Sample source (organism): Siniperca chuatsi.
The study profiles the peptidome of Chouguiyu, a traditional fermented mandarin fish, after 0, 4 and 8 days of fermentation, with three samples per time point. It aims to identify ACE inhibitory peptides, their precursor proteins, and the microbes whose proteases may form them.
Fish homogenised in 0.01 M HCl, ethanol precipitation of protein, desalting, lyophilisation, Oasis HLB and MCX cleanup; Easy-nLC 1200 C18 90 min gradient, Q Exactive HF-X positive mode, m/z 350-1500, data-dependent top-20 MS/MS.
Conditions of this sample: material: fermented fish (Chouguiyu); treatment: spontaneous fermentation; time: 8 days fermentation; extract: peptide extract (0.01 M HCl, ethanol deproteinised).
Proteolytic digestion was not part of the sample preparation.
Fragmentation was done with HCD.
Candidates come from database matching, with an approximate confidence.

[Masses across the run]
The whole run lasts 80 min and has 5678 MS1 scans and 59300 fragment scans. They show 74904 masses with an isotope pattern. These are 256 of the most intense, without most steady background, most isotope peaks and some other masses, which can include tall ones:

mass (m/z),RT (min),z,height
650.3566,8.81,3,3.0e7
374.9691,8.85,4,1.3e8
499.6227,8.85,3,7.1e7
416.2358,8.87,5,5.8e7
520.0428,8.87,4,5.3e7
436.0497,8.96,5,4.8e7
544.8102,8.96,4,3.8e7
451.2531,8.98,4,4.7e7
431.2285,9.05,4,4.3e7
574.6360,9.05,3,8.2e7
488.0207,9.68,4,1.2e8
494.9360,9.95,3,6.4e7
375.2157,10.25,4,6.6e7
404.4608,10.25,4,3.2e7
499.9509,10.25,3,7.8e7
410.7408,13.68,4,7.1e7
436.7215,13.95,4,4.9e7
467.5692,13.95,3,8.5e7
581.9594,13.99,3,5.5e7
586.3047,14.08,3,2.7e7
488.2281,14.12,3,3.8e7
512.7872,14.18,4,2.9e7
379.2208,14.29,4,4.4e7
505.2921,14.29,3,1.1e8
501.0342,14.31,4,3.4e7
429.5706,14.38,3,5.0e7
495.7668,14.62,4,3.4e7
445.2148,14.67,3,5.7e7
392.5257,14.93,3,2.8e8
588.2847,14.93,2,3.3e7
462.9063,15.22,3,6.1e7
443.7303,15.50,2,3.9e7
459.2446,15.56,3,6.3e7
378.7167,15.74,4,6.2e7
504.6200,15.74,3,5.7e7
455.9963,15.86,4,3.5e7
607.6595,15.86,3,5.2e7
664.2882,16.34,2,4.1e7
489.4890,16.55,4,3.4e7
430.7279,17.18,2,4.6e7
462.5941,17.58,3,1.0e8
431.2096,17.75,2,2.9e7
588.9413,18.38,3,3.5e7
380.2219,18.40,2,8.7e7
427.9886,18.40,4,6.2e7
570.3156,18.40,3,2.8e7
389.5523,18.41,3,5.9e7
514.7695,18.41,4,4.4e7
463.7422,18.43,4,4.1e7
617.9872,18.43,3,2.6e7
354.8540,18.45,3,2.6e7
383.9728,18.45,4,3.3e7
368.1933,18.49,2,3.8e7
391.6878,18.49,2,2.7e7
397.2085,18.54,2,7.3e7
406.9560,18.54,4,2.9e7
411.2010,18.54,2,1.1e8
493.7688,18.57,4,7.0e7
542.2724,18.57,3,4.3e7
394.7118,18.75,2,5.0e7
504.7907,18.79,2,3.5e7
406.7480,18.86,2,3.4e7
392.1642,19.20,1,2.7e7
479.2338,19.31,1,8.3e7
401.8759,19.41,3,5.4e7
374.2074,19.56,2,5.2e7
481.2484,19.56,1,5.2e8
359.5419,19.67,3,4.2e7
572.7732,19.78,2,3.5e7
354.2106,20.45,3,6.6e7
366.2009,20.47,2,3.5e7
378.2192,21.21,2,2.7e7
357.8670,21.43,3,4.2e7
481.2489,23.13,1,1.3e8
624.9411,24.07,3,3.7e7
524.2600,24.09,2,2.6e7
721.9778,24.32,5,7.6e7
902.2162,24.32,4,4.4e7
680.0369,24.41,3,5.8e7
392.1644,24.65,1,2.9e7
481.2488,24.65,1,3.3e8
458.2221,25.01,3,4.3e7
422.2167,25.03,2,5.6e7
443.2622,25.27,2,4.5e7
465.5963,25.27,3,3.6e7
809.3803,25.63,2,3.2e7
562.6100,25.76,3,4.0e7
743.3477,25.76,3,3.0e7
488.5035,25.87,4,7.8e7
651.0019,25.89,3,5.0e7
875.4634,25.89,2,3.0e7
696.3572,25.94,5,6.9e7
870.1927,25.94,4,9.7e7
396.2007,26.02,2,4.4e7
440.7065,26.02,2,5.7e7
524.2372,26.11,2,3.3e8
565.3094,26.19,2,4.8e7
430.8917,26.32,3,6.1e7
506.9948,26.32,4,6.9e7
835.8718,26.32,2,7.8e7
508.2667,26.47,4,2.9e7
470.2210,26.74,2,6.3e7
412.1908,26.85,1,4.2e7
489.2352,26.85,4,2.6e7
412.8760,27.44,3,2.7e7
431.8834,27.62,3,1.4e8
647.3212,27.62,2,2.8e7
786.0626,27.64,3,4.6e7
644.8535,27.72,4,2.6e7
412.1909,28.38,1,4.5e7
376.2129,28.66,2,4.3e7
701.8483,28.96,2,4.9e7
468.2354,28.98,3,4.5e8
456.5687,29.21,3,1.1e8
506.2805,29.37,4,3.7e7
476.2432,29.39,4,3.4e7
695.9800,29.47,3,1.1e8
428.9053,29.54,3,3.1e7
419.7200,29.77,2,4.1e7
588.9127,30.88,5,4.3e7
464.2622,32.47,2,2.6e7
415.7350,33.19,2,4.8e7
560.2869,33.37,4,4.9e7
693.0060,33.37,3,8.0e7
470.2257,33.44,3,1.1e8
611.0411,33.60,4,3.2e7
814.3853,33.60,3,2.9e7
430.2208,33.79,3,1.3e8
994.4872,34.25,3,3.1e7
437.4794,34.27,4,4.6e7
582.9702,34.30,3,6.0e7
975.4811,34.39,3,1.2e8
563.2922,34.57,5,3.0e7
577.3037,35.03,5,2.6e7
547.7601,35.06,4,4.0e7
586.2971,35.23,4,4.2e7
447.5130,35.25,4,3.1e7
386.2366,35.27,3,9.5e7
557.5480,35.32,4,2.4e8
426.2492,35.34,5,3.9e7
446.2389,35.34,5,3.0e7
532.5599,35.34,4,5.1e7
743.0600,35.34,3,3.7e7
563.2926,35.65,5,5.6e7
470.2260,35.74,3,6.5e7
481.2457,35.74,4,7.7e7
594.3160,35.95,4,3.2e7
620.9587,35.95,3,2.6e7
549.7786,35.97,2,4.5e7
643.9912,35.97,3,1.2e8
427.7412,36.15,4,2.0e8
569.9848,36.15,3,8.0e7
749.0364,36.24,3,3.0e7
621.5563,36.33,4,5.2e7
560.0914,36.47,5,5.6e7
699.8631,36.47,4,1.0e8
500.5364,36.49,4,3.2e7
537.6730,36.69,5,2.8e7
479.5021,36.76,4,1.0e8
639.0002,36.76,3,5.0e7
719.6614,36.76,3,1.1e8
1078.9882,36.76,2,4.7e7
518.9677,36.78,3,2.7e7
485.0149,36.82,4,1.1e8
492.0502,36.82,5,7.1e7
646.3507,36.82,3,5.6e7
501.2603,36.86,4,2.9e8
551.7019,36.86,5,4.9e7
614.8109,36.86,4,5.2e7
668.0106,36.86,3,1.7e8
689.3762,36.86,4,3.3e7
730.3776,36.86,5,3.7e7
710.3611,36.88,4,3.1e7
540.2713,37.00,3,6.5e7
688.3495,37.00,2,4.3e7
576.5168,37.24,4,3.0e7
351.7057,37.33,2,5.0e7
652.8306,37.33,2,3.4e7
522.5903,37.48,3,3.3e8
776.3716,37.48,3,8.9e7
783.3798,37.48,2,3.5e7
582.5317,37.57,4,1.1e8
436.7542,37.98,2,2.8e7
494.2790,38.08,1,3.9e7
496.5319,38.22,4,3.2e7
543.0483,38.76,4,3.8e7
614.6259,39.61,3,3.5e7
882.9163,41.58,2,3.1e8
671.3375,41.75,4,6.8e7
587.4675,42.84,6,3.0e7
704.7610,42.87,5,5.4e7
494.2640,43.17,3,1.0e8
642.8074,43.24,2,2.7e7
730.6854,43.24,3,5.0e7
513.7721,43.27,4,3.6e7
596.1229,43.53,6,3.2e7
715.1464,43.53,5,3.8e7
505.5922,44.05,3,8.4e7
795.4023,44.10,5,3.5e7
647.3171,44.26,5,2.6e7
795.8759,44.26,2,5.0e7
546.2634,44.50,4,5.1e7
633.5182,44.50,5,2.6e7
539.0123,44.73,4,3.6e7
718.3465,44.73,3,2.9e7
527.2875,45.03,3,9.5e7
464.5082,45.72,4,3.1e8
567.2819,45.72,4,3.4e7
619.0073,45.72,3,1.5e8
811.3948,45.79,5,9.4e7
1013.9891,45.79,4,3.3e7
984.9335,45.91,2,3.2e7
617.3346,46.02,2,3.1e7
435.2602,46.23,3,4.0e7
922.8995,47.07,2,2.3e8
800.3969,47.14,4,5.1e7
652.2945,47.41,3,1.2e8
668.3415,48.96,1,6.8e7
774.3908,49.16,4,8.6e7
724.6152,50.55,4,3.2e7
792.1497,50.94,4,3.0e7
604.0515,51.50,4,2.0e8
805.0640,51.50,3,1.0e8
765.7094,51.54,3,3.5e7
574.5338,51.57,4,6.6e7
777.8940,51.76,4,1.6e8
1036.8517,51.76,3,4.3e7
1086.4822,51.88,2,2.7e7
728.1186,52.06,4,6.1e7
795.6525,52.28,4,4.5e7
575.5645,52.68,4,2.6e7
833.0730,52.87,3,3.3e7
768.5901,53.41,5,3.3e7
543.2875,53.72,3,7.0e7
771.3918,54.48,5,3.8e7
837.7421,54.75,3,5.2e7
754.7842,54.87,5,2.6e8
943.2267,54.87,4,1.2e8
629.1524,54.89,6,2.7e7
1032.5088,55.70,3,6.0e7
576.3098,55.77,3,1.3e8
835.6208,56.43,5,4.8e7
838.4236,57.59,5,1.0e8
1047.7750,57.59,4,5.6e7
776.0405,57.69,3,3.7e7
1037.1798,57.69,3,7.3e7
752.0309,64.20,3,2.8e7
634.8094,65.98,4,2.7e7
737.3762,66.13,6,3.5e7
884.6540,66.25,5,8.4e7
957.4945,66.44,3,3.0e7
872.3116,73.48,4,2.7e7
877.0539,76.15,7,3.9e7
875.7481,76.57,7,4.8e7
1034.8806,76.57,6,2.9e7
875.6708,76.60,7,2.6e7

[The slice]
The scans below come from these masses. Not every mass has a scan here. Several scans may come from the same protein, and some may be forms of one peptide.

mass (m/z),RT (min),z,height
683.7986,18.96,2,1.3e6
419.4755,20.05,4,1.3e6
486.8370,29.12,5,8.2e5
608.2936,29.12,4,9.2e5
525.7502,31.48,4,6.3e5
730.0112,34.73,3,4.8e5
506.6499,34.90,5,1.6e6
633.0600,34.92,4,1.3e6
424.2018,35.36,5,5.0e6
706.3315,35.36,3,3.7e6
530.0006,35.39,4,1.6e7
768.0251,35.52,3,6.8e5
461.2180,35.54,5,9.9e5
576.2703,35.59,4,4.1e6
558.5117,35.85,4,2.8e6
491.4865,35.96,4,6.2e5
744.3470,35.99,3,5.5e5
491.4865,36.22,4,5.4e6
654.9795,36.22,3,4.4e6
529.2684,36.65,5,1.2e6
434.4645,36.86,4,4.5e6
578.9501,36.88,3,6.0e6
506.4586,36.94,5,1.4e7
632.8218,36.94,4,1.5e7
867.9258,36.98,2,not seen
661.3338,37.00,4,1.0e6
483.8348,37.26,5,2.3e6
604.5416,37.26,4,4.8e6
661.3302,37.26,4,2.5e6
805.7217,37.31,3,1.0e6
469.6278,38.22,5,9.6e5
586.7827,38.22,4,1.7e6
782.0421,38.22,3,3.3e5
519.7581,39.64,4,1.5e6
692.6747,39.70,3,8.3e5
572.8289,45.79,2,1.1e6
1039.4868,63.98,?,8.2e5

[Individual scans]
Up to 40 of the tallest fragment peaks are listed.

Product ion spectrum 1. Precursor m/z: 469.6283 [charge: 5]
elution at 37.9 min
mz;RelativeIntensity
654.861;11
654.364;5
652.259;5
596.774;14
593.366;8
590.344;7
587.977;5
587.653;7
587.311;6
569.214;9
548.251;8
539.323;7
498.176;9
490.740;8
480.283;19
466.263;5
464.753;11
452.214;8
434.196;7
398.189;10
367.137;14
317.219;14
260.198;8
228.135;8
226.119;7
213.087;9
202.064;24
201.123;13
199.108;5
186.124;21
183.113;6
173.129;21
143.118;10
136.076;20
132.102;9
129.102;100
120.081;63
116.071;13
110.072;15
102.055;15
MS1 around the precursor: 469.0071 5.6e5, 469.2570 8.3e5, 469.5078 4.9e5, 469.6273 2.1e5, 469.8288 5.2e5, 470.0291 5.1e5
Labelled peaks:
mz,ion
652.259,y5
434.196,y7(2+)
490.740,y8(2+)
548.251,y9(2+)
596.774,y10(2+)
398.189,y10(3+)
228.135,b2
498.176,y4-17
102.055,imm. E
110.072,imm. H
120.081,imm. F
136.076,imm. Y
Sequence: LNYKVEEEFPDLSKHNNHM
Probability: 90%

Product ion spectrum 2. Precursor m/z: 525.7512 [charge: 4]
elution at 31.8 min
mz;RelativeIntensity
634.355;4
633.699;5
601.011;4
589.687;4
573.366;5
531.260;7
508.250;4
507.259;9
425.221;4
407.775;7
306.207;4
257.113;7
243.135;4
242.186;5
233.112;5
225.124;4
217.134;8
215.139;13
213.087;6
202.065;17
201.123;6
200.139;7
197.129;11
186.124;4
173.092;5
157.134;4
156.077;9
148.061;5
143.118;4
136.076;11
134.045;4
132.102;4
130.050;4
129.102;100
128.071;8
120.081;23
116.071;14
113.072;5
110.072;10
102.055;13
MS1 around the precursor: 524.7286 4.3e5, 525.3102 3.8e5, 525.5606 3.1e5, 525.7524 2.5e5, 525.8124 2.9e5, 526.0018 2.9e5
Labelled peaks:
mz,ion
156.077,y1
425.221,y7(2+)
531.260,y9(2+)
102.055,imm. E
110.072,imm. H
120.081,imm. F
136.076,imm. Y
Sequence: NYKVEEEFPDLSKHNNH
Probability: 60%

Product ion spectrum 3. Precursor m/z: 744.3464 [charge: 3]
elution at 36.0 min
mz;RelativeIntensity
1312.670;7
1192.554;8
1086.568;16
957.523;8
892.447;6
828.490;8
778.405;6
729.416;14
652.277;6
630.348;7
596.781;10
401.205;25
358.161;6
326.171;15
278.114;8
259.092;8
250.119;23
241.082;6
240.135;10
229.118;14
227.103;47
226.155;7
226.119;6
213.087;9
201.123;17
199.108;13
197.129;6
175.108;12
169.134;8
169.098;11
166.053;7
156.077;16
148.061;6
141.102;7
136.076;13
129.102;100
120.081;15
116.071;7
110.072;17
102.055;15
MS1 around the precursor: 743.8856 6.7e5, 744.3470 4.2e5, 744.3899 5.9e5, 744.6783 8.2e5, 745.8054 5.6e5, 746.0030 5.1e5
Labelled peaks:
mz,ion
1192.554,y10
596.781,y10(2+)
278.114,b2
250.119,a2
102.055,imm. E
110.072,imm. H
120.081,imm. F
136.076,imm. Y
Sequence: NYKVEEEFPDLSKHNNHM
Probability: 60%

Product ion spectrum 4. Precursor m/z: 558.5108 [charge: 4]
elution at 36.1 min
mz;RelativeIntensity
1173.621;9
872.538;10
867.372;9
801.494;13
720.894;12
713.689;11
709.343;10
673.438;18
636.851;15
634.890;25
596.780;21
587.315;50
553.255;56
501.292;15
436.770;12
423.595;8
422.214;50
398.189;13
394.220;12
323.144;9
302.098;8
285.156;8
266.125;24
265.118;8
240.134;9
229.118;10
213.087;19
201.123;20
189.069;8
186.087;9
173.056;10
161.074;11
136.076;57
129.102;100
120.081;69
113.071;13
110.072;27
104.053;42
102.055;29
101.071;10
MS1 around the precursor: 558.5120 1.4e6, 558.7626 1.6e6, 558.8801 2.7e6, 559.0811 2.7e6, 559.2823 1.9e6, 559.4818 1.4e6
Labelled peaks:
mz,ion
867.372,y7
596.780,y10(2+)
398.189,y10(3+)
102.055,imm. E
104.053,imm. M
110.072,imm. H
120.081,imm. F
136.076,imm. Y
Sequence: NYKVEEEFPDLSKHNNHM
Probability: 60%

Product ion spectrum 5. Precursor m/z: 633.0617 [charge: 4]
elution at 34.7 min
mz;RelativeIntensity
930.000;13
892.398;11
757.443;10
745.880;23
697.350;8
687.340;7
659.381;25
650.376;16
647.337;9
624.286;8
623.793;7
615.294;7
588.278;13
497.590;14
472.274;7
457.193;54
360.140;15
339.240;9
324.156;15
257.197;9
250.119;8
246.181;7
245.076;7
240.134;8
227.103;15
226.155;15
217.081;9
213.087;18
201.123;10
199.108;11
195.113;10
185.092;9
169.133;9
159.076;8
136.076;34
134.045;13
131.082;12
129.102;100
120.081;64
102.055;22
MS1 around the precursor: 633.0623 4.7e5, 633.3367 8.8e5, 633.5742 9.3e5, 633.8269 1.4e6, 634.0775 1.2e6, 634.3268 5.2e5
Labelled peaks:
mz,ion
246.181,y2
697.350,y12(2+)
745.880,y13(2+)
497.590,y13(3+)
892.398,b7
250.119,a2
102.055,imm. E
120.081,imm. F
136.076,imm. Y
Sequence: NYKVEEEFPDLSKHNNHMAKV
Probability: 60%

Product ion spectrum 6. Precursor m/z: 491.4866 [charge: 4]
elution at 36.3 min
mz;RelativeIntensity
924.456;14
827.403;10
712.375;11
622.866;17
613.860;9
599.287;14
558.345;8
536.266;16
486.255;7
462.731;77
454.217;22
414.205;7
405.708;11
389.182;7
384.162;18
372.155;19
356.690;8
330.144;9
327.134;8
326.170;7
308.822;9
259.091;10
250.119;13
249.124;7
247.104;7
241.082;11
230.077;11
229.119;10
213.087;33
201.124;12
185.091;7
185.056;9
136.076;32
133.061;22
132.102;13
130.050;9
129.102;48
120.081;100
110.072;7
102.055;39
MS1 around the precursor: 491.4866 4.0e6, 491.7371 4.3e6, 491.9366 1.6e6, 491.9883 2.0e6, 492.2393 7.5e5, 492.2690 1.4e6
Labelled peaks:
mz,ion
133.061,y1
247.104,y2
384.162,y3
599.287,y5
712.375,y6
356.690,y6(2+)
827.403,y7
414.205,y7(2+)
924.456,y8
462.731,y8(2+)
308.822,y8(3+)
536.266,y9(2+)
230.077,y2-17
454.217,y8-17(2+)
389.182,b3-17
250.119,a2
185.091,int. PD-28
201.124,int. LS
213.087,int. PD
229.119,int. VE
241.082,int. EE-18
259.091,int. EE
326.170,int. PDL
486.255,int. KVEE
102.055,imm. E
110.072,imm. H
120.081,imm. F
136.076,imm. Y
Sequence: NYKVEEEFPDLSKHNN
Probability: 99%

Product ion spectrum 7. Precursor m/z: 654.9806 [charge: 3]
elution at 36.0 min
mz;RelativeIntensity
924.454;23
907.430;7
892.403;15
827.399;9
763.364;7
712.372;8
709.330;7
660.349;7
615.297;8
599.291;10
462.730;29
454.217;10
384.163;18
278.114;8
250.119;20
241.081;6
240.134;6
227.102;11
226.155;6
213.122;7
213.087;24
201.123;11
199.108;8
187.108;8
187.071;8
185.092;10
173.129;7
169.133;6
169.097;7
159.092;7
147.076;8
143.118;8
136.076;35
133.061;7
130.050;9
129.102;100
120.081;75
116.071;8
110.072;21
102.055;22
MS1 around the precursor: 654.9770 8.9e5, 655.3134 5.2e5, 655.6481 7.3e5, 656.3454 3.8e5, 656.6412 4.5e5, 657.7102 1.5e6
Same neutral mass as scan 6, at another charge and at about the same time. The peaks in common include that scan's y1, y3, y5, y6, y7, y8 and y8(2+).
Labelled peaks:
mz,ion
133.061,y1
384.163,y3
599.291,y5
712.372,y6
827.399,y7
924.454,y8
462.730,y8(2+)
278.114,b2
763.364,b6
892.403,b7
907.430,y8-17
454.217,y8-17(2+)
250.119,a2
173.129,int. LS-28
185.092,int. PD-28
201.123,int. LS
213.087,int. PD
102.055,imm. E
110.072,imm. H
120.081,imm. F
136.076,imm. Y
Sequence: NYKVEEEFPDLSKHNN
Probability: 99%

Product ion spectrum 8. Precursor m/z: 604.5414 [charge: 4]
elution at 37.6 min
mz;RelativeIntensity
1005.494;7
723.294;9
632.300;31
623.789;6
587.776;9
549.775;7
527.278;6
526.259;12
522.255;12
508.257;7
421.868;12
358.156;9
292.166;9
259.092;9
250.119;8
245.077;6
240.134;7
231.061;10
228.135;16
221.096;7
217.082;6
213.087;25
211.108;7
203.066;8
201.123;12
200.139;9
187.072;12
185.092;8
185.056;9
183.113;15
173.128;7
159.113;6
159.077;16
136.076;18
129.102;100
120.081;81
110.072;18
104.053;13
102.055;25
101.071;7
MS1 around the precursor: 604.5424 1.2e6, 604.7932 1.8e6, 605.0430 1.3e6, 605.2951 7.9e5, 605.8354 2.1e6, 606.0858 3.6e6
Relative to scan 1, the neutral mass is about 71.03 Da heavier. Shared peaks include that scan's b2. Moved by the same mass, divided by the ion's charge: that scan's y5 to 723.294 (y6 here), y8(2+) to 526.259 (y9(2+) here), y10(2+) to 632.300 (y11(2+) here), y10(3+) to 421.868 (y11(3+) here).
Labelled peaks:
mz,ion
221.096,y2
358.156,y3
723.294,y6
526.259,y9(2+)
632.300,y11(2+)
421.868,y11(3+)
228.135,b2
1005.494,b8
623.789,y11-17(2+)
211.108,b2-17
200.139,a2
173.128,int. LS-28
183.113,int. LS-18
185.092,int. PD-28
201.123,int. LS
213.087,int. PD
259.092,int. EE
292.166,int. YK
102.055,imm. E
104.053,imm. M
110.072,imm. H
120.081,imm. F
136.076,imm. Y
Sequence: LNYKVEEEFPDLSKHNNHMA
Probability: 90%

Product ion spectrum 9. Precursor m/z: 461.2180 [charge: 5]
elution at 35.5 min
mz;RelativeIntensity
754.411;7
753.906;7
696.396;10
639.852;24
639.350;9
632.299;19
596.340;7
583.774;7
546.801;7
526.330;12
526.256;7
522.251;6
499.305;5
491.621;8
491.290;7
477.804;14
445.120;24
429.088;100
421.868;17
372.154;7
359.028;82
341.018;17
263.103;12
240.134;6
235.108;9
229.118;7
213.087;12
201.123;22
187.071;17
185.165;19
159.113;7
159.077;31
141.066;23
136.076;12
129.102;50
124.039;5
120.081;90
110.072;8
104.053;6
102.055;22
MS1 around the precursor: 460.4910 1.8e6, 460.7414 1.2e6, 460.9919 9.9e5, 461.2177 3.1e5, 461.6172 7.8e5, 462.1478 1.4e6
Relative to scan 8, the neutral mass is about 113.08 Da lighter. Recurring here: that scan's y9(2+), y11(2+) and y11(3+).
Labelled peaks:
mz,ion
526.256,y9(2+)
583.774,y10(2+)
632.299,y11(2+)
421.868,y11(3+)
102.055,imm. E
104.053,imm. M
110.072,imm. H
120.081,imm. F
136.076,imm. Y
Sequence: NYKVEEEFPDLSKHNNHMA
Probability: 60%

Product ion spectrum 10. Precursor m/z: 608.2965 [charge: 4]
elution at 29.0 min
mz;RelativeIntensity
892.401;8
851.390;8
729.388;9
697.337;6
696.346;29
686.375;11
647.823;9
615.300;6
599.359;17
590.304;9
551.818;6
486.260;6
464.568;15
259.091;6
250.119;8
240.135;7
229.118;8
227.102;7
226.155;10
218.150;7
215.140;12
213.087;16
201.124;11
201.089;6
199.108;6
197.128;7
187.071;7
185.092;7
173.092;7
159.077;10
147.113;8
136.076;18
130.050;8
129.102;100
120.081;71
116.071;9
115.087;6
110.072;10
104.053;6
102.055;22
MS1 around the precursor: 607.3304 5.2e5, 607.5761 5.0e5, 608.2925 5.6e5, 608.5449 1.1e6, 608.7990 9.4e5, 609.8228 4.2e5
Compared with scan 7, this peptide measures about 467.24 Da heavier. The peaks in common include scan 7's b7. Moved by the same mass, divided by the ion's charge: that scan's y3 to 851.390 (y7 here), y8(2+) to 696.346 (y12(2+) here).
Labelled peaks:
mz,ion
147.113,y1
218.150,y2
851.390,y7
590.304,y10(2+)
647.823,y11(2+)
696.346,y12(2+)
464.568,y12(3+)
892.401,b7
129.102,y1-18
201.124,y2-17
250.119,a2
185.092,int. PD-28
213.087,int. PD
229.118,int. VE
259.091,int. EE
102.055,imm. E
104.053,imm. M
110.072,imm. H
120.081,imm. F
136.076,imm. Y
Sequence: NYKVEEEFPDLSKHNNHMAK
Probability: 90%

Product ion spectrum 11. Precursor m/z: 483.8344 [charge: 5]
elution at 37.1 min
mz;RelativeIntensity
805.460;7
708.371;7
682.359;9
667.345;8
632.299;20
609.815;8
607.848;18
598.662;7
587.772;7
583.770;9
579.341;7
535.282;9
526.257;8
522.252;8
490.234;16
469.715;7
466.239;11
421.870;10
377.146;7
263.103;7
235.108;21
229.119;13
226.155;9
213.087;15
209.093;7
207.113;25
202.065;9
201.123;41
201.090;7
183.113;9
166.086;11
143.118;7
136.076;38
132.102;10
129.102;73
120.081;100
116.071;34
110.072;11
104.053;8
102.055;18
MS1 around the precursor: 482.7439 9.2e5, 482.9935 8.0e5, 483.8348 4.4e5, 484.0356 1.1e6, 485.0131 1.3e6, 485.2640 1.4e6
Same neutral mass as scan 8, at another charge. Shared peaks include scan 8's y9(2+), y11(2+) and y11(3+).
Labelled peaks:
mz,ion
469.715,y8(2+)
526.257,y9(2+)
583.770,y10(2+)
632.299,y11(2+)
421.870,y11(3+)
102.055,imm. E
104.053,imm. M
110.072,imm. H
120.081,imm. F
136.076,imm. Y
Sequence: LNYKVEEEFPDLSKHNNHMA
Probability: 60%

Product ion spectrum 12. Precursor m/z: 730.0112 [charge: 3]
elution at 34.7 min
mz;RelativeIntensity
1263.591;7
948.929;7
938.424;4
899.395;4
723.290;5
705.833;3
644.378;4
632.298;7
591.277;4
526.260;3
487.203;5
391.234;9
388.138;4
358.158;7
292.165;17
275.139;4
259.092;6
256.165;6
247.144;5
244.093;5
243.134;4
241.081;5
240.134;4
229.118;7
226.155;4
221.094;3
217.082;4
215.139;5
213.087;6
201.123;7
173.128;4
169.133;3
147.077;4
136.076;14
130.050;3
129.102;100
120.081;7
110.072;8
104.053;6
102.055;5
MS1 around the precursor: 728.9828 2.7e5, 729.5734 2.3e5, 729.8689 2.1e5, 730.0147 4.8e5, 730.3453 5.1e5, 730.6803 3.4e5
Relative to scan 8, this peptide measures about 227.12 Da lighter. Shared peaks include scan 8's y2, y3, y9(2+) and y11(2+).
Labelled peaks:
mz,ion
221.094,y2
358.158,y3
938.424,y8
526.260,y9(2+)
1263.591,y11
632.298,y11(2+)
705.833,y12(2+)
899.395,y15(2+)
948.929,y16(2+)
292.165,b2
391.234,b3
275.139,b2-17
388.138,int. EEE
487.203,int. VEEE
102.055,imm. E
104.053,imm. M
110.072,imm. H
120.081,imm. F
136.076,imm. Y
Sequence: YKVEEEFPDLSKHNNHMA
Probability: 99%

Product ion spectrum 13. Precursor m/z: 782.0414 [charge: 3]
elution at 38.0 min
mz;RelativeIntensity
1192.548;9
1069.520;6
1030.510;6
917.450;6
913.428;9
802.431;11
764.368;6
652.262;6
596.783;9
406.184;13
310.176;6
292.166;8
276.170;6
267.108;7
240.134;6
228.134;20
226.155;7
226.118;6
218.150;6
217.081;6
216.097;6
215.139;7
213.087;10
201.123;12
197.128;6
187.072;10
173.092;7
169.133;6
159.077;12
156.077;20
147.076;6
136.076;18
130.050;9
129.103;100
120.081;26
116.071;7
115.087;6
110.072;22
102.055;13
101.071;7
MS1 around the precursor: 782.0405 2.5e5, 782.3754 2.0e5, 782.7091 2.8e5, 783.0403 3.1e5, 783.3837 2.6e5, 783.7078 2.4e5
The same neutral mass as scan 1, at another charge and at about the same time. Shared peaks include scan 1's b2, y5 and y10(2+).
Labelled peaks:
mz,ion
652.262,y5
1192.548,y10
596.783,y10(2+)
913.428,y15(2+)
228.134,b2
102.055,imm. E
110.072,imm. H
120.081,imm. F
136.076,imm. Y
Sequence: LNYKVEEEFPDLSKHNNHM
Probability: 60%

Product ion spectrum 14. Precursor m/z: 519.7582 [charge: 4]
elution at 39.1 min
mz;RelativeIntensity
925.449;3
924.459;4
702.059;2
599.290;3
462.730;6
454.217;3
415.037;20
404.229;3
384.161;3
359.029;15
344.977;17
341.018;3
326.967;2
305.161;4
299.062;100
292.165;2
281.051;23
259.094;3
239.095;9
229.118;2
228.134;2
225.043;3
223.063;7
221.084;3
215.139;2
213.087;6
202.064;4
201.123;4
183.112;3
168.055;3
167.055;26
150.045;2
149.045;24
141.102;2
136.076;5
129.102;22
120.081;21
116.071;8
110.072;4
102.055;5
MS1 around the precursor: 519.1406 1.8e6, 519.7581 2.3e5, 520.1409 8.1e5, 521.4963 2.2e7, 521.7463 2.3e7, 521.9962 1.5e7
Relative to scan 7, this peptide measures about 113.08 Da heavier. Shared peaks include scan 7's y3, y5, y8 and y8(2+).
Labelled peaks:
mz,ion
384.161,y3
599.290,y5
924.459,y8
462.730,y8(2+)
228.134,b2
454.217,y8-17(2+)
102.055,imm. E
110.072,imm. H
120.081,imm. F
136.076,imm. Y
Sequence: LNYKVEEEFPDLSKHNN
Probability: 90%

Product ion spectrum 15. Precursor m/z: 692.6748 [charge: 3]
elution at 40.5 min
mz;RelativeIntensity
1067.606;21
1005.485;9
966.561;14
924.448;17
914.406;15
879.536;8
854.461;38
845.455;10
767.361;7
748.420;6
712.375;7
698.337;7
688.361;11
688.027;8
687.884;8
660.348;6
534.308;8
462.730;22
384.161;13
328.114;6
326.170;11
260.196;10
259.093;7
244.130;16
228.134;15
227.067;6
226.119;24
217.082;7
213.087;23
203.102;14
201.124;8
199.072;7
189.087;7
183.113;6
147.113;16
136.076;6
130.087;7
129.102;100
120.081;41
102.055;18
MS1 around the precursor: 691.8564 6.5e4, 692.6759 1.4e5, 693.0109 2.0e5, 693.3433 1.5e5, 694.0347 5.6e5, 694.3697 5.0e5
Same neutral mass as scan 14, in a different charge state. The peaks in common include that scan's b2, y3, y8 and y8(2+).
Labelled peaks:
mz,ion
384.161,y3
712.375,y6
924.448,y8
462.730,y8(2+)
228.134,b2
1005.485,b8
326.170,int. PDL
102.055,imm. E
120.081,imm. F
136.076,imm. Y
Sequence: LNYKVEEEFPDLSKHNN
Probability: 90%

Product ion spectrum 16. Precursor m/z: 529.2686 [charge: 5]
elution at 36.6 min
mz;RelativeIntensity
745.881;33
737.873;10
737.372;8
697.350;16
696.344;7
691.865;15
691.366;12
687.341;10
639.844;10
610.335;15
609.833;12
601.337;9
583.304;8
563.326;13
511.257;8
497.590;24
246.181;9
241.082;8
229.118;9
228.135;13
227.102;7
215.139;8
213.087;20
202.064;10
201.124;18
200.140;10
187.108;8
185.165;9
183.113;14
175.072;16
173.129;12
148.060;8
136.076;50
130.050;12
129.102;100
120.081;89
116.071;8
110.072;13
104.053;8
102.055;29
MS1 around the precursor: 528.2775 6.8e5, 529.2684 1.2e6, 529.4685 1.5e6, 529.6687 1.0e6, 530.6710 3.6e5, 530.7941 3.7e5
Compared with scan 8, this peptide measures about 227.17 Da heavier. The peaks in common include that scan's b2. Shifted by that mass, divided by the ion's charge: that scan's y9(2+) to 639.844 (y11(2+) here), y11(2+) to 745.881 (y13(2+) here), y11(3+) to 497.590 (y13(3+) here).
Labelled peaks:
mz,ion
246.181,y2
583.304,y10(2+)
639.844,y11(2+)
697.350,y12(2+)
745.881,y13(2+)
497.590,y13(3+)
228.135,b2
737.372,y13-17(2+)
601.337,b5-17
200.140,a2
173.129,int. LS-28
183.113,int. LS-18
201.124,int. LS
213.087,int. PD
229.118,int. VE
102.055,imm. E
104.053,imm. M
110.072,imm. H
120.081,imm. F
136.076,imm. Y
737.873,y13-17(2+) iso1
Sequence: LNYKVEEEFPDLSKHNNHMAKV
Probability: 90%

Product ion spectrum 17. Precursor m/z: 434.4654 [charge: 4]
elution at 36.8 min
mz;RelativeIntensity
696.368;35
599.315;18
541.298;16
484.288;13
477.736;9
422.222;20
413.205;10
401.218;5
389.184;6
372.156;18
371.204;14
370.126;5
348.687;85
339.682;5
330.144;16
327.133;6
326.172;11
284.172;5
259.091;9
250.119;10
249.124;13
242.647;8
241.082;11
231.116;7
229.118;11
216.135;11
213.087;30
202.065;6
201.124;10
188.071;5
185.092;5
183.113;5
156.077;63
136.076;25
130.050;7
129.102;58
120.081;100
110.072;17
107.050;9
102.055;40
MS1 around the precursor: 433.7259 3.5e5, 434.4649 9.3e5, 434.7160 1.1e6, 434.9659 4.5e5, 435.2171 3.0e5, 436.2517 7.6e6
Against scan 6, this peptide measures about 228.08 Da lighter. Moved by the same mass, divided by the ion's charge: scan 6's y3 to 156.077 (y1 here), y5 to 371.204 (y3 here), y6 to 484.288 (y4 here), y6(2+) to 242.647 (y4(2+) here), y7 to 599.315 (y5 here).
Labelled peaks:
mz,ion
156.077,y1
284.172,y2
371.204,y3
484.288,y4
242.647,y4(2+)
599.315,y5
696.368,y6
348.687,y6(2+)
422.222,y7(2+)
339.682,y6-18(2+)
477.736,y8-18(2+)
389.184,b3-17
250.119,a2
183.113,int. LS-18
185.092,int. PD-28
201.124,int. LS
213.087,int. PD
216.135,int. SK
229.118,int. VE
241.082,int. EE-18
259.091,int. EE
326.172,int. PDL
413.205,int. PDLS
541.298,int. PDLSK
102.055,imm. E
110.072,imm. H
120.081,imm. F
136.076,imm. Y
Sequence: NYKVEEEFPDLSKH
Probability: 99%

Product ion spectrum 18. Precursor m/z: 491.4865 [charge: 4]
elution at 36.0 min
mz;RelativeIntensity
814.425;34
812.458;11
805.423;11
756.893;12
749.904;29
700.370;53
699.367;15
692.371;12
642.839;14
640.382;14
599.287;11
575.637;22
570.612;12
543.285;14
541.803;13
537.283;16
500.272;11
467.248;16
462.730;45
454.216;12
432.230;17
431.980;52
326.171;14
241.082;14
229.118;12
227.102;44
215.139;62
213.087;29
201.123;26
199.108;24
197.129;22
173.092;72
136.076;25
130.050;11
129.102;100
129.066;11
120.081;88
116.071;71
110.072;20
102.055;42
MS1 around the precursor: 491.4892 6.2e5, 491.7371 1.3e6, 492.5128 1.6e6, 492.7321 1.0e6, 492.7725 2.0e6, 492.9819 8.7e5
Labelled peaks:
mz,ion
599.287,y5
462.730,y8(2+)
454.216,y8-17(2+)
102.055,imm. E
110.072,imm. H
120.081,imm. F
136.076,imm. Y
Sequence: NYKVEEEFPDLSKHNN
Probability: 60%

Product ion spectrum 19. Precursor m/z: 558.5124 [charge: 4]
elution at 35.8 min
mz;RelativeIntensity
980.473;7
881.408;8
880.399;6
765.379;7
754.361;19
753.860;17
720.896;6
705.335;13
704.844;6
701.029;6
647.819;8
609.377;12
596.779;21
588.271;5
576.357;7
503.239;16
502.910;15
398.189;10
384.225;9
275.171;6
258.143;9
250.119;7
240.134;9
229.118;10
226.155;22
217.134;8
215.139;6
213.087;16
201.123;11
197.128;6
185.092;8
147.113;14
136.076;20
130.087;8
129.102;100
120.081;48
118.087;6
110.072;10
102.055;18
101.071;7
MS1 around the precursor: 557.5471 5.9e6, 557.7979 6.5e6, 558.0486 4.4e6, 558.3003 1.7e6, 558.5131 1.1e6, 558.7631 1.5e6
Compared with scan 6, this peptide measures about 268.10 Da heavier. Moved by the same mass, divided by the ion's charge: scan 6's y6 to 980.473 (y8 here), y8(2+) to 596.779 (y10(2+) here), y8(3+) to 398.189 (y10(3+) here).
Labelled peaks:
mz,ion
980.473,y8
596.779,y10(2+)
398.189,y10(3+)
588.271,y10-17(2+)
250.119,a2
102.055,imm. E
110.072,imm. H
120.081,imm. F
136.076,imm. Y
Sequence: NYKVEEEFPDLSKHNNHM
Probability: 60%

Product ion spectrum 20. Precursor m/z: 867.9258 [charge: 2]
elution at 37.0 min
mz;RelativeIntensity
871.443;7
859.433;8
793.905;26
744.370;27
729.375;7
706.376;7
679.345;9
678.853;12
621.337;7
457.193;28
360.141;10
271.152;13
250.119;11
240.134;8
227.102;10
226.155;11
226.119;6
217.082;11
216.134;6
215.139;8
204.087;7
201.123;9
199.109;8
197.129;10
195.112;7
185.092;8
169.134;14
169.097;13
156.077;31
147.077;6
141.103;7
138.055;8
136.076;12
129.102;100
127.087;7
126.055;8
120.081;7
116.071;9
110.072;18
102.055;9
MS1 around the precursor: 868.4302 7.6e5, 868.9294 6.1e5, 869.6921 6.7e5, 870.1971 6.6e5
Labelled peaks:
mz,ion
156.077,y1
729.375,y12(2+)
679.345,y6-17
250.119,a2
102.055,imm. E
110.072,imm. H
120.081,imm. F
136.076,imm. Y
Sequence: NYKVEEEFPDLSKH
Probability: 60%

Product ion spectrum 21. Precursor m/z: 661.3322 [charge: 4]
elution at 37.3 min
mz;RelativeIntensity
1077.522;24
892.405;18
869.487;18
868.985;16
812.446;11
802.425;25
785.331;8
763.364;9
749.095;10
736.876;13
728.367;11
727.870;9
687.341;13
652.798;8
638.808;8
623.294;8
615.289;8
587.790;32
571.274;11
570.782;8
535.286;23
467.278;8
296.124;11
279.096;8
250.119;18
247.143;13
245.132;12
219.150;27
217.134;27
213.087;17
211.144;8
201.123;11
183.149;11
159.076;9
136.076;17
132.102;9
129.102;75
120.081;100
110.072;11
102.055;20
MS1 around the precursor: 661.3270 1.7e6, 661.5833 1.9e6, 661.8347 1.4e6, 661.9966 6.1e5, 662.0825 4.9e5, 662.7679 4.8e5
Compared with scan 10, this peptide measures about 212.14 Da heavier. Recurring here: scan 10's b7. Moved by the same mass, divided by the ion's charge: scan 10's y12(2+) to 802.425 (y14(2+) here), y12(3+) to 535.286 (y14(3+) here).
Labelled peaks:
mz,ion
132.102,y1
812.446,y7
802.425,y14(2+)
535.286,y14(3+)
763.364,b6
892.405,b7
250.119,a2
102.055,imm. E
110.072,imm. H
120.081,imm. F
136.076,imm. Y
Sequence: NYKVEEEFPDLSKHNNHMAKVL
Probability: 60%

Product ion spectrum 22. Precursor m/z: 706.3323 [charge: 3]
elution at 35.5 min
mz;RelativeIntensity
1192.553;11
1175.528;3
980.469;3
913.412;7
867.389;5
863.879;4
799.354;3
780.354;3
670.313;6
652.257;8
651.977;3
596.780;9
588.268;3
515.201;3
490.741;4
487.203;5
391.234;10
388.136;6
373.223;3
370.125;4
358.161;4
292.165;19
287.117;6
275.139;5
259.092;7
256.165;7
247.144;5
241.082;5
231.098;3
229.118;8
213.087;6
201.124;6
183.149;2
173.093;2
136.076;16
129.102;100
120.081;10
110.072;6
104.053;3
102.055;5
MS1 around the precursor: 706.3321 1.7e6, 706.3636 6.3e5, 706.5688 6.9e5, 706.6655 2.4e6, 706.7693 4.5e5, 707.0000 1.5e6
Compared with scan 12, this peptide measures about 71.04 Da lighter. The peaks in common include that scan's b2 and b3. Moved by the same mass, divided by the ion's charge: scan 12's y3 to 287.117 (y2 here), y8 to 867.389 (y7 here), y9(2+) to 490.741 (y8(2+) here), y11 to 1192.553 (y10 here), y11(2+) to 596.780 (y10(2+) here).
Labelled peaks:
mz,ion
287.117,y2
515.201,y4
652.257,y5
780.354,y6
867.389,y7
980.469,y8
490.741,y8(2+)
1192.553,y10
596.780,y10(2+)
670.313,y11(2+)
799.354,y13(2+)
863.879,y14(2+)
913.412,y15(2+)
651.977,y16(3+)
292.165,b2
391.234,b3
1175.528,y10-17
588.268,y10-17(2+)
275.139,b2-17
373.223,b3-18
201.124,int. LS
213.087,int. PD
229.118,int. VE
231.098,int. EE-28
241.082,int. EE-18
259.092,int. EE
358.161,int. VEE
370.125,int. EEE-18
388.136,int. EEE
487.203,int. VEEE
102.055,imm. E
104.053,imm. M
110.072,imm. H
120.081,imm. F
136.076,imm. Y
Sequence: YKVEEEFPDLSKHNNHM
Probability: 99%

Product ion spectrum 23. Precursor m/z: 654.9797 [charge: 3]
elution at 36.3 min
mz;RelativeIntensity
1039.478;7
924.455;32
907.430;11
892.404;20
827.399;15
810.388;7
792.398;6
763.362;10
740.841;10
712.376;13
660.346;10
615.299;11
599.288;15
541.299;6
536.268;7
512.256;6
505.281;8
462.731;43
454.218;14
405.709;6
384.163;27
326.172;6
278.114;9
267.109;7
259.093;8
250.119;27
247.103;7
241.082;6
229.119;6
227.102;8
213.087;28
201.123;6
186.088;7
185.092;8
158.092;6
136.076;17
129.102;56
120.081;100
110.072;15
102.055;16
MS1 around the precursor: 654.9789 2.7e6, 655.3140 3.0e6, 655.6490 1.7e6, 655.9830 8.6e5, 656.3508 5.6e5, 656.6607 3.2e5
The same neutral mass as scan 6, in a different charge state and at about the same time. Shared peaks include that scan's y2, y3, y5, y6, y7, y8, y8(2+) and y9(2+).
Labelled peaks:
mz,ion
247.103,y2
384.163,y3
512.256,y4
599.288,y5
712.376,y6
827.399,y7
924.455,y8
462.731,y8(2+)
536.268,y9(2+)
278.114,b2
505.281,b4
763.362,b6
892.404,b7
1039.478,b8
907.430,y8-17
454.218,y8-17(2+)
250.119,a2
185.092,int. PD-28
201.123,int. LS
213.087,int. PD
229.119,int. VE
241.082,int. EE-18
259.093,int. EE
326.172,int. PDL
541.299,int. PDLSK
102.055,imm. E
110.072,imm. H
120.081,imm. F
136.076,imm. Y
Sequence: NYKVEEEFPDLSKHNN
Probability: 99%

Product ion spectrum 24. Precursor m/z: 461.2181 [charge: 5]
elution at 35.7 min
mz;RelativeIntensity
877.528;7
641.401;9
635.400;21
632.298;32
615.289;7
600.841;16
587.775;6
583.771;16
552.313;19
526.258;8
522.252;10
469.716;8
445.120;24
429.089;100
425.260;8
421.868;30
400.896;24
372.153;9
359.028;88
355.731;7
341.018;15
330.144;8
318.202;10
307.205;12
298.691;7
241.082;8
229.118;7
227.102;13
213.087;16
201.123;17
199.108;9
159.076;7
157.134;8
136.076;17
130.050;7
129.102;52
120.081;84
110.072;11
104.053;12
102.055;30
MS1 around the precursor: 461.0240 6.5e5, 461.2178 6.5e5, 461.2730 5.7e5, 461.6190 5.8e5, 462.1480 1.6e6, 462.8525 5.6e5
Relative to scan 8, this peptide measures about 113.08 Da lighter. Shared peaks include scan 8's y9(2+), y11(2+) and y11(3+).
Labelled peaks:
mz,ion
469.716,y8(2+)
526.258,y9(2+)
583.771,y10(2+)
632.298,y11(2+)
421.868,y11(3+)
102.055,imm. E
104.053,imm. M
110.072,imm. H
120.081,imm. F
136.076,imm. Y
Sequence: NYKVEEEFPDLSKHNNHMA
Probability: 60%

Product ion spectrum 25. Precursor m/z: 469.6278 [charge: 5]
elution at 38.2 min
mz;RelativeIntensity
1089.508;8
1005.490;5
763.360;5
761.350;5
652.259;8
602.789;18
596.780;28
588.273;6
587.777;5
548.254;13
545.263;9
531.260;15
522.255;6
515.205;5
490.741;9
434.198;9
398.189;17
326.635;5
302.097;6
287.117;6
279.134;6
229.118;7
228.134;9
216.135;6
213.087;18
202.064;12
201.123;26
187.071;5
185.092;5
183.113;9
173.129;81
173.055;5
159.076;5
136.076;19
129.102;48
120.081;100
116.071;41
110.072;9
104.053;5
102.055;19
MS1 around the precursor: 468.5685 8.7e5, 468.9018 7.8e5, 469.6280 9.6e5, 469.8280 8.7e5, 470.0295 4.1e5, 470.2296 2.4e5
Same precursor as scan 1 and at about the same time. The peaks in common include scan 1's b2, y5, y7(2+), y8(2+), y9(2+), y10(2+) and y10(3+).
Labelled peaks:
mz,ion
287.117,y2
515.205,y4
652.259,y5
326.635,y5(2+)
434.198,y7(2+)
490.741,y8(2+)
548.254,y9(2+)
596.780,y10(2+)
398.189,y10(3+)
228.134,b2
1005.490,b8
587.777,y10-18(2+)
1089.508,b18-17(2+)
173.129,int. LS-28
183.113,int. LS-18
185.092,int. PD-28
201.123,int. LS
213.087,int. PD
216.135,int. SK
229.118,int. VE
102.055,imm. E
104.053,imm. M
110.072,imm. H
120.081,imm. F
136.076,imm. Y
588.273,y10-18(2+) iso1
Sequence: LNYKVEEEFPDLSKHNNHM
Probability: 99%

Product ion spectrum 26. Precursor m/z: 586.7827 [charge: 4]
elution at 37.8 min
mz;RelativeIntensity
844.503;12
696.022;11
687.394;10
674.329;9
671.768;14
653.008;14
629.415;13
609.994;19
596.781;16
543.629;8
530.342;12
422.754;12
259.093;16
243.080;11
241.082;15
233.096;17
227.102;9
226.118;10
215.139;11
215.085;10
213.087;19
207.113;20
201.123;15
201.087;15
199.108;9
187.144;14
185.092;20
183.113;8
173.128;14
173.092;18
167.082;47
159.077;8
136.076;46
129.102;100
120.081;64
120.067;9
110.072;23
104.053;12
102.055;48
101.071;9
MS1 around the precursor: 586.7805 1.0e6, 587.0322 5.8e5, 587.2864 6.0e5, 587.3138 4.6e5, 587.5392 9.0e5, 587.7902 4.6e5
Labelled peaks:
mz,ion
201.087,y3(2+)
596.781,y10(2+)
102.055,imm. E
104.053,imm. M
110.072,imm. H
120.081,imm. F
136.076,imm. Y
Sequence: LNYKVEEEFPDLSKHNNHM
Probability: 60%

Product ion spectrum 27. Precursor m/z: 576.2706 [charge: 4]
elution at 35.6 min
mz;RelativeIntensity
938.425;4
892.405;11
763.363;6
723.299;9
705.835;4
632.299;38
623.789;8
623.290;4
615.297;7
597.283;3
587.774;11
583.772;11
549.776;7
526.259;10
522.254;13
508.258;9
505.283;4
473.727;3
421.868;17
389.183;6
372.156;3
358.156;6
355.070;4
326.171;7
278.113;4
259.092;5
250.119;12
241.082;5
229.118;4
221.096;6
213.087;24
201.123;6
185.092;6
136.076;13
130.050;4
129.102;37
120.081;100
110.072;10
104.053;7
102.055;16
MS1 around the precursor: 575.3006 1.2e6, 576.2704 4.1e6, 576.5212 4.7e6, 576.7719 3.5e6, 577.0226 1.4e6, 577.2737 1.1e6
Compared with scan 8, this peptide measures about 113.08 Da lighter. Recurring here: that scan's y2, y3, y6, y9(2+), y11(2+) and y11(3+). Shifted by that mass: that scan's b8 to 892.405 (b7 here).
Labelled peaks:
mz,ion
221.096,y2
358.156,y3
723.299,y6
938.425,y8
526.259,y9(2+)
583.772,y10(2+)
632.299,y11(2+)
421.868,y11(3+)
705.835,y12(2+)
278.113,b2
763.363,b6
892.405,b7
623.290,y11-18(2+)
623.789,y11-17(2+)
389.183,b3-17
250.119,a2
185.092,int. PD-28
201.123,int. LS
213.087,int. PD
229.118,int. VE
241.082,int. EE-18
259.092,int. EE
326.171,int. PDL
102.055,imm. E
104.053,imm. M
110.072,imm. H
120.081,imm. F
136.076,imm. Y
Sequence: NYKVEEEFPDLSKHNNHMA
Probability: 99%

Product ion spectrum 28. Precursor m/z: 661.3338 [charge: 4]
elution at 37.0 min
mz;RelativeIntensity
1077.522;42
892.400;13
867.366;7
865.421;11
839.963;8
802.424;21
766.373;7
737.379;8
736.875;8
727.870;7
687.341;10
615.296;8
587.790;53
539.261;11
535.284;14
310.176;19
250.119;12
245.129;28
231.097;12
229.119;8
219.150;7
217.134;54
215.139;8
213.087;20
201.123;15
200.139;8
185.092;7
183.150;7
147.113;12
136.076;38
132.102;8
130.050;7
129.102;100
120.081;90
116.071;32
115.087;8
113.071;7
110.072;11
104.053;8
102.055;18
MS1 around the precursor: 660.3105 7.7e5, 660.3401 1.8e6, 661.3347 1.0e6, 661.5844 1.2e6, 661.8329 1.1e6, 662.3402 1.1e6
Relative to scan 10, this peptide measures about 212.15 Da heavier. Recurring here: that scan's b7. Shifted by that mass, divided by the ion's charge: scan 10's y12(2+) to 802.424 (y14(2+) here), y12(3+) to 535.284 (y14(3+) here).
Labelled peaks:
mz,ion
132.102,y1
802.424,y14(2+)
535.284,y14(3+)
892.400,b7
250.119,a2
102.055,imm. E
104.053,imm. M
110.072,imm. H
120.081,imm. F
136.076,imm. Y
Sequence: NYKVEEEFPDLSKHNNHMAKVL
Probability: 60%

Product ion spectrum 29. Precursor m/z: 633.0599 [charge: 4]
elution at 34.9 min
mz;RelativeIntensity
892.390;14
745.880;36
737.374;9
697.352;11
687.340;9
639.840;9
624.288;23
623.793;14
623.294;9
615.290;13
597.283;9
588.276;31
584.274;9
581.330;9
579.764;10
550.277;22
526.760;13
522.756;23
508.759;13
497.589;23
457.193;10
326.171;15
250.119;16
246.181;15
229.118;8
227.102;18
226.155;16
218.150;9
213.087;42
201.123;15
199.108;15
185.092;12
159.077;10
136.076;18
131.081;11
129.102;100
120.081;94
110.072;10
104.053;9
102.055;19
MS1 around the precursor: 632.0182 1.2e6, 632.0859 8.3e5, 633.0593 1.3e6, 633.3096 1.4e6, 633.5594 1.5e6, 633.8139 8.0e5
Relative to scan 10, the neutral mass is about 99.05 Da heavier. Moved by the same mass, divided by the ion's charge: scan 10's y10(2+) to 639.840 (y11(2+) here), y11(2+) to 697.352 (y12(2+) here), y12(2+) to 745.880 (y13(2+) here), y12(3+) to 497.589 (y13(3+) here).
Labelled peaks:
mz,ion
246.181,y2
639.840,y11(2+)
697.352,y12(2+)
745.880,y13(2+)
497.589,y13(3+)
737.374,y13-17(2+)
250.119,a2
326.171,int. PDL
102.055,imm. E
104.053,imm. M
110.072,imm. H
120.081,imm. F
136.076,imm. Y
Sequence: NYKVEEEFPDLSKHNNHMAKV
Probability: 90%

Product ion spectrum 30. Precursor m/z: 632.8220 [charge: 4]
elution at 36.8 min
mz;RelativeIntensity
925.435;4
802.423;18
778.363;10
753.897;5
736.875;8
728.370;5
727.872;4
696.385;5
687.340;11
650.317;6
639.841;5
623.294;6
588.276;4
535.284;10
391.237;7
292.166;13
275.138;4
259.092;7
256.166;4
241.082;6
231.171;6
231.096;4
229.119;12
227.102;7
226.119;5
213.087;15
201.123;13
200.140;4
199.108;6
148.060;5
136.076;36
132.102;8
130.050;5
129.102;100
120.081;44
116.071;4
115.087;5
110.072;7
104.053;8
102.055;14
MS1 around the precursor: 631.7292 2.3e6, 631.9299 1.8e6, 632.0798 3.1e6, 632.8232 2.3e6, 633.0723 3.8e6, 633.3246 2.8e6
Relative to scan 12, this peptide measures about 340.25 Da heavier. Shared peaks include that scan's b2 and b3. Shifted by that mass, divided by the ion's charge: scan 12's y9(2+) to 696.385 (y12(2+) here), y11(2+) to 802.423 (y14(2+) here).
Labelled peaks:
mz,ion
132.102,y1
231.171,y2
639.841,y11(2+)
696.385,y12(2+)
753.897,y13(2+)
802.423,y14(2+)
535.284,y14(3+)
292.166,b2
391.237,b3
778.363,b6
925.435,b7
275.138,b2-17
200.140,int. AK
201.123,int. LS
213.087,int. PD
229.119,int. VE
231.096,int. EE-28
241.082,int. EE-18
259.092,int. EE
102.055,imm. E
104.053,imm. M
110.072,imm. H
120.081,imm. F
136.076,imm. Y
Sequence: YKVEEEFPDLSKHNNHMAKVL
Probability: 90%

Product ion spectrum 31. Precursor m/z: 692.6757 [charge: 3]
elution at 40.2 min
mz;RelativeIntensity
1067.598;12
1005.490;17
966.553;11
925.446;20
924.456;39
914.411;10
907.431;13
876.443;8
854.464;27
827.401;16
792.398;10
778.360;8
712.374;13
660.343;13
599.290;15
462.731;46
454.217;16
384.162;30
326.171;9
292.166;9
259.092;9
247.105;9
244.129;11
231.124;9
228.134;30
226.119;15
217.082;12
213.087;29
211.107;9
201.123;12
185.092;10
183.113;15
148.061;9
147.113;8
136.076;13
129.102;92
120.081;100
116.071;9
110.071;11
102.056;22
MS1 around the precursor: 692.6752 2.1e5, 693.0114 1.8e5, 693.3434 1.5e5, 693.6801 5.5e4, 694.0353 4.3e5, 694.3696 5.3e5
Same neutral mass as scan 14, at another charge. Shared peaks include that scan's b2, y3, y5, y8 and y8(2+).
Labelled peaks:
mz,ion
247.105,y2
384.162,y3
599.290,y5
712.374,y6
827.401,y7
924.456,y8
462.731,y8(2+)
228.134,b2
876.443,b7
1005.490,b8
907.431,y8-17
454.217,y8-17(2+)
211.107,b2-17
183.113,int. LS-18
185.092,int. PD-28
201.123,int. LS
213.087,int. PD
259.092,int. EE
292.166,int. YK
326.171,int. PDL
102.056,imm. E
110.071,imm. H
120.081,imm. F
136.076,imm. Y
Sequence: LNYKVEEEFPDLSKHNN
Probability: 99%

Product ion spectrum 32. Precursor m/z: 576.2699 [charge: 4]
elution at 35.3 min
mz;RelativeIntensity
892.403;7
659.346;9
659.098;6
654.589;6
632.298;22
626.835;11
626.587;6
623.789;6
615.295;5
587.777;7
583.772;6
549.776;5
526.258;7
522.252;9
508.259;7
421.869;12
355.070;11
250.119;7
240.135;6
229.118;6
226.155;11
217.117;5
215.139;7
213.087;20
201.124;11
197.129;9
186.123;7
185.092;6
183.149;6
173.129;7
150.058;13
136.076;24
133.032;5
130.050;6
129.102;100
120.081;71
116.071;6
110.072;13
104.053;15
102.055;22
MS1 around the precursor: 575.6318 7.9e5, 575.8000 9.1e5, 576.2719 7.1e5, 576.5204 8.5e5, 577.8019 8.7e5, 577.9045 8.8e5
The same precursor as scan 27 and at about the same time. Recurring here: scan 27's b7, y9(2+), y10(2+), y11(2+) and y11(3+).
Labelled peaks:
mz,ion
526.258,y9(2+)
583.772,y10(2+)
632.298,y11(2+)
421.869,y11(3+)
892.403,b7
623.789,y11-17(2+)
250.119,a2
102.055,imm. E
104.053,imm. M
110.072,imm. H
120.081,imm. F
136.076,imm. Y
Sequence: NYKVEEEFPDLSKHNNHMA
Probability: 60%

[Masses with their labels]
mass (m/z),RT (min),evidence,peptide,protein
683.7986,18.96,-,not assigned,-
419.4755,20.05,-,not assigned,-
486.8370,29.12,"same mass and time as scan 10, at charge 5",NYKVEEEFPDLSKHNNHMAK,creatine kinase (C7ASM1)
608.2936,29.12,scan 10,NYKVEEEFPDLSKHNNHMAK,creatine kinase (C7ASM1)
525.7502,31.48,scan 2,NYKVEEEFPDLSKHNNH (uncertain),"creatine kinase (C7ASM1), if the peptide is right"
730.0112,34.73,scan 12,YKVEEEFPDLSKHNNHMA,creatine kinase (C7ASM1)
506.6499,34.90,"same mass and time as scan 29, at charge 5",NYKVEEEFPDLSKHNNHMAKV,creatine kinase (C7ASM1)
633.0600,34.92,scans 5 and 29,NYKVEEEFPDLSKHNNHMAKV,creatine kinase (C7ASM1)
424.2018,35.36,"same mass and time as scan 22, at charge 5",YKVEEEFPDLSKHNNHM,creatine kinase (C7ASM1)
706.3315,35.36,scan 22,YKVEEEFPDLSKHNNHM,creatine kinase (C7ASM1)
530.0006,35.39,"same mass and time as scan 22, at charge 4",YKVEEEFPDLSKHNNHM,creatine kinase (C7ASM1)
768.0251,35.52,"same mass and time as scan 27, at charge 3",NYKVEEEFPDLSKHNNHMA,creatine kinase (C7ASM1)
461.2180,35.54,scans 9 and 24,NYKVEEEFPDLSKHNNHMA (uncertain),"creatine kinase (C7ASM1), if the peptide is right"
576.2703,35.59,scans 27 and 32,NYKVEEEFPDLSKHNNHMA,creatine kinase (C7ASM1)
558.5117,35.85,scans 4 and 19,NYKVEEEFPDLSKHNNHM (uncertain),"creatine kinase (C7ASM1), if the peptide is right"
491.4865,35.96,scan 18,NYKVEEEFPDLSKHNN (uncertain),"creatine kinase (C7ASM1), if the peptide is right"
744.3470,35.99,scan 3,NYKVEEEFPDLSKHNNHM (uncertain),"creatine kinase (C7ASM1), if the peptide is right"
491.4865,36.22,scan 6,NYKVEEEFPDLSKHNN,creatine kinase (C7ASM1)
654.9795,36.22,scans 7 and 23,NYKVEEEFPDLSKHNN,creatine kinase (C7ASM1)
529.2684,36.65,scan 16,LNYKVEEEFPDLSKHNNHMAKV,creatine kinase (C7ASM1)
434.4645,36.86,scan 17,NYKVEEEFPDLSKH,creatine kinase (C7ASM1)
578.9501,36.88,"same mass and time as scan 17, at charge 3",NYKVEEEFPDLSKH,creatine kinase (C7ASM1)
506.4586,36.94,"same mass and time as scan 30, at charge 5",YKVEEEFPDLSKHNNHMAKVL,creatine kinase (C7ASM1)
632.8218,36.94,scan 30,YKVEEEFPDLSKHNNHMAKVL,creatine kinase (C7ASM1)
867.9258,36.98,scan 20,NYKVEEEFPDLSKH (uncertain),"creatine kinase (C7ASM1), if the peptide is right"
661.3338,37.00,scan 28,NYKVEEEFPDLSKHNNHMAKVL (uncertain),"creatine kinase (C7ASM1), if the peptide is right"
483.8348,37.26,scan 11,LNYKVEEEFPDLSKHNNHMA (uncertain),"creatine kinase (C7ASM1), if the peptide is right"
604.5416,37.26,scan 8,LNYKVEEEFPDLSKHNNHMA,creatine kinase (C7ASM1)
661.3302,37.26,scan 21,NYKVEEEFPDLSKHNNHMAKVL (uncertain),"creatine kinase (C7ASM1), if the peptide is right"
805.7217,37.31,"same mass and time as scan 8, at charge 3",LNYKVEEEFPDLSKHNNHMA,creatine kinase (C7ASM1)
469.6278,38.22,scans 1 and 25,LNYKVEEEFPDLSKHNNHM,creatine kinase (C7ASM1)
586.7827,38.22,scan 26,LNYKVEEEFPDLSKHNNHM (uncertain),"creatine kinase (C7ASM1), if the peptide is right"
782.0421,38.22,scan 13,LNYKVEEEFPDLSKHNNHM (uncertain),"creatine kinase (C7ASM1), if the peptide is right"
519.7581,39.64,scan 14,LNYKVEEEFPDLSKHNN,creatine kinase (C7ASM1)
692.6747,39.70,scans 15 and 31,LNYKVEEEFPDLSKHNN,creatine kinase (C7ASM1)
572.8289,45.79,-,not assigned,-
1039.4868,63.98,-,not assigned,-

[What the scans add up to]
- Scans 1, 6, 7, 8, 10, 12, 14, 15, 16, 17, 22, 23, 25, 27, 29, 30 and 31: 12 peptides of creatine kinase (C7ASM1, Siniperca chuatsi). These scans cover residues 12-34 of its 381 residues. Scans 2, 3, 4, 5, 9, 11, 13, 18, 19, 20, 21, 24, 26, 28 and 32 may belong here too.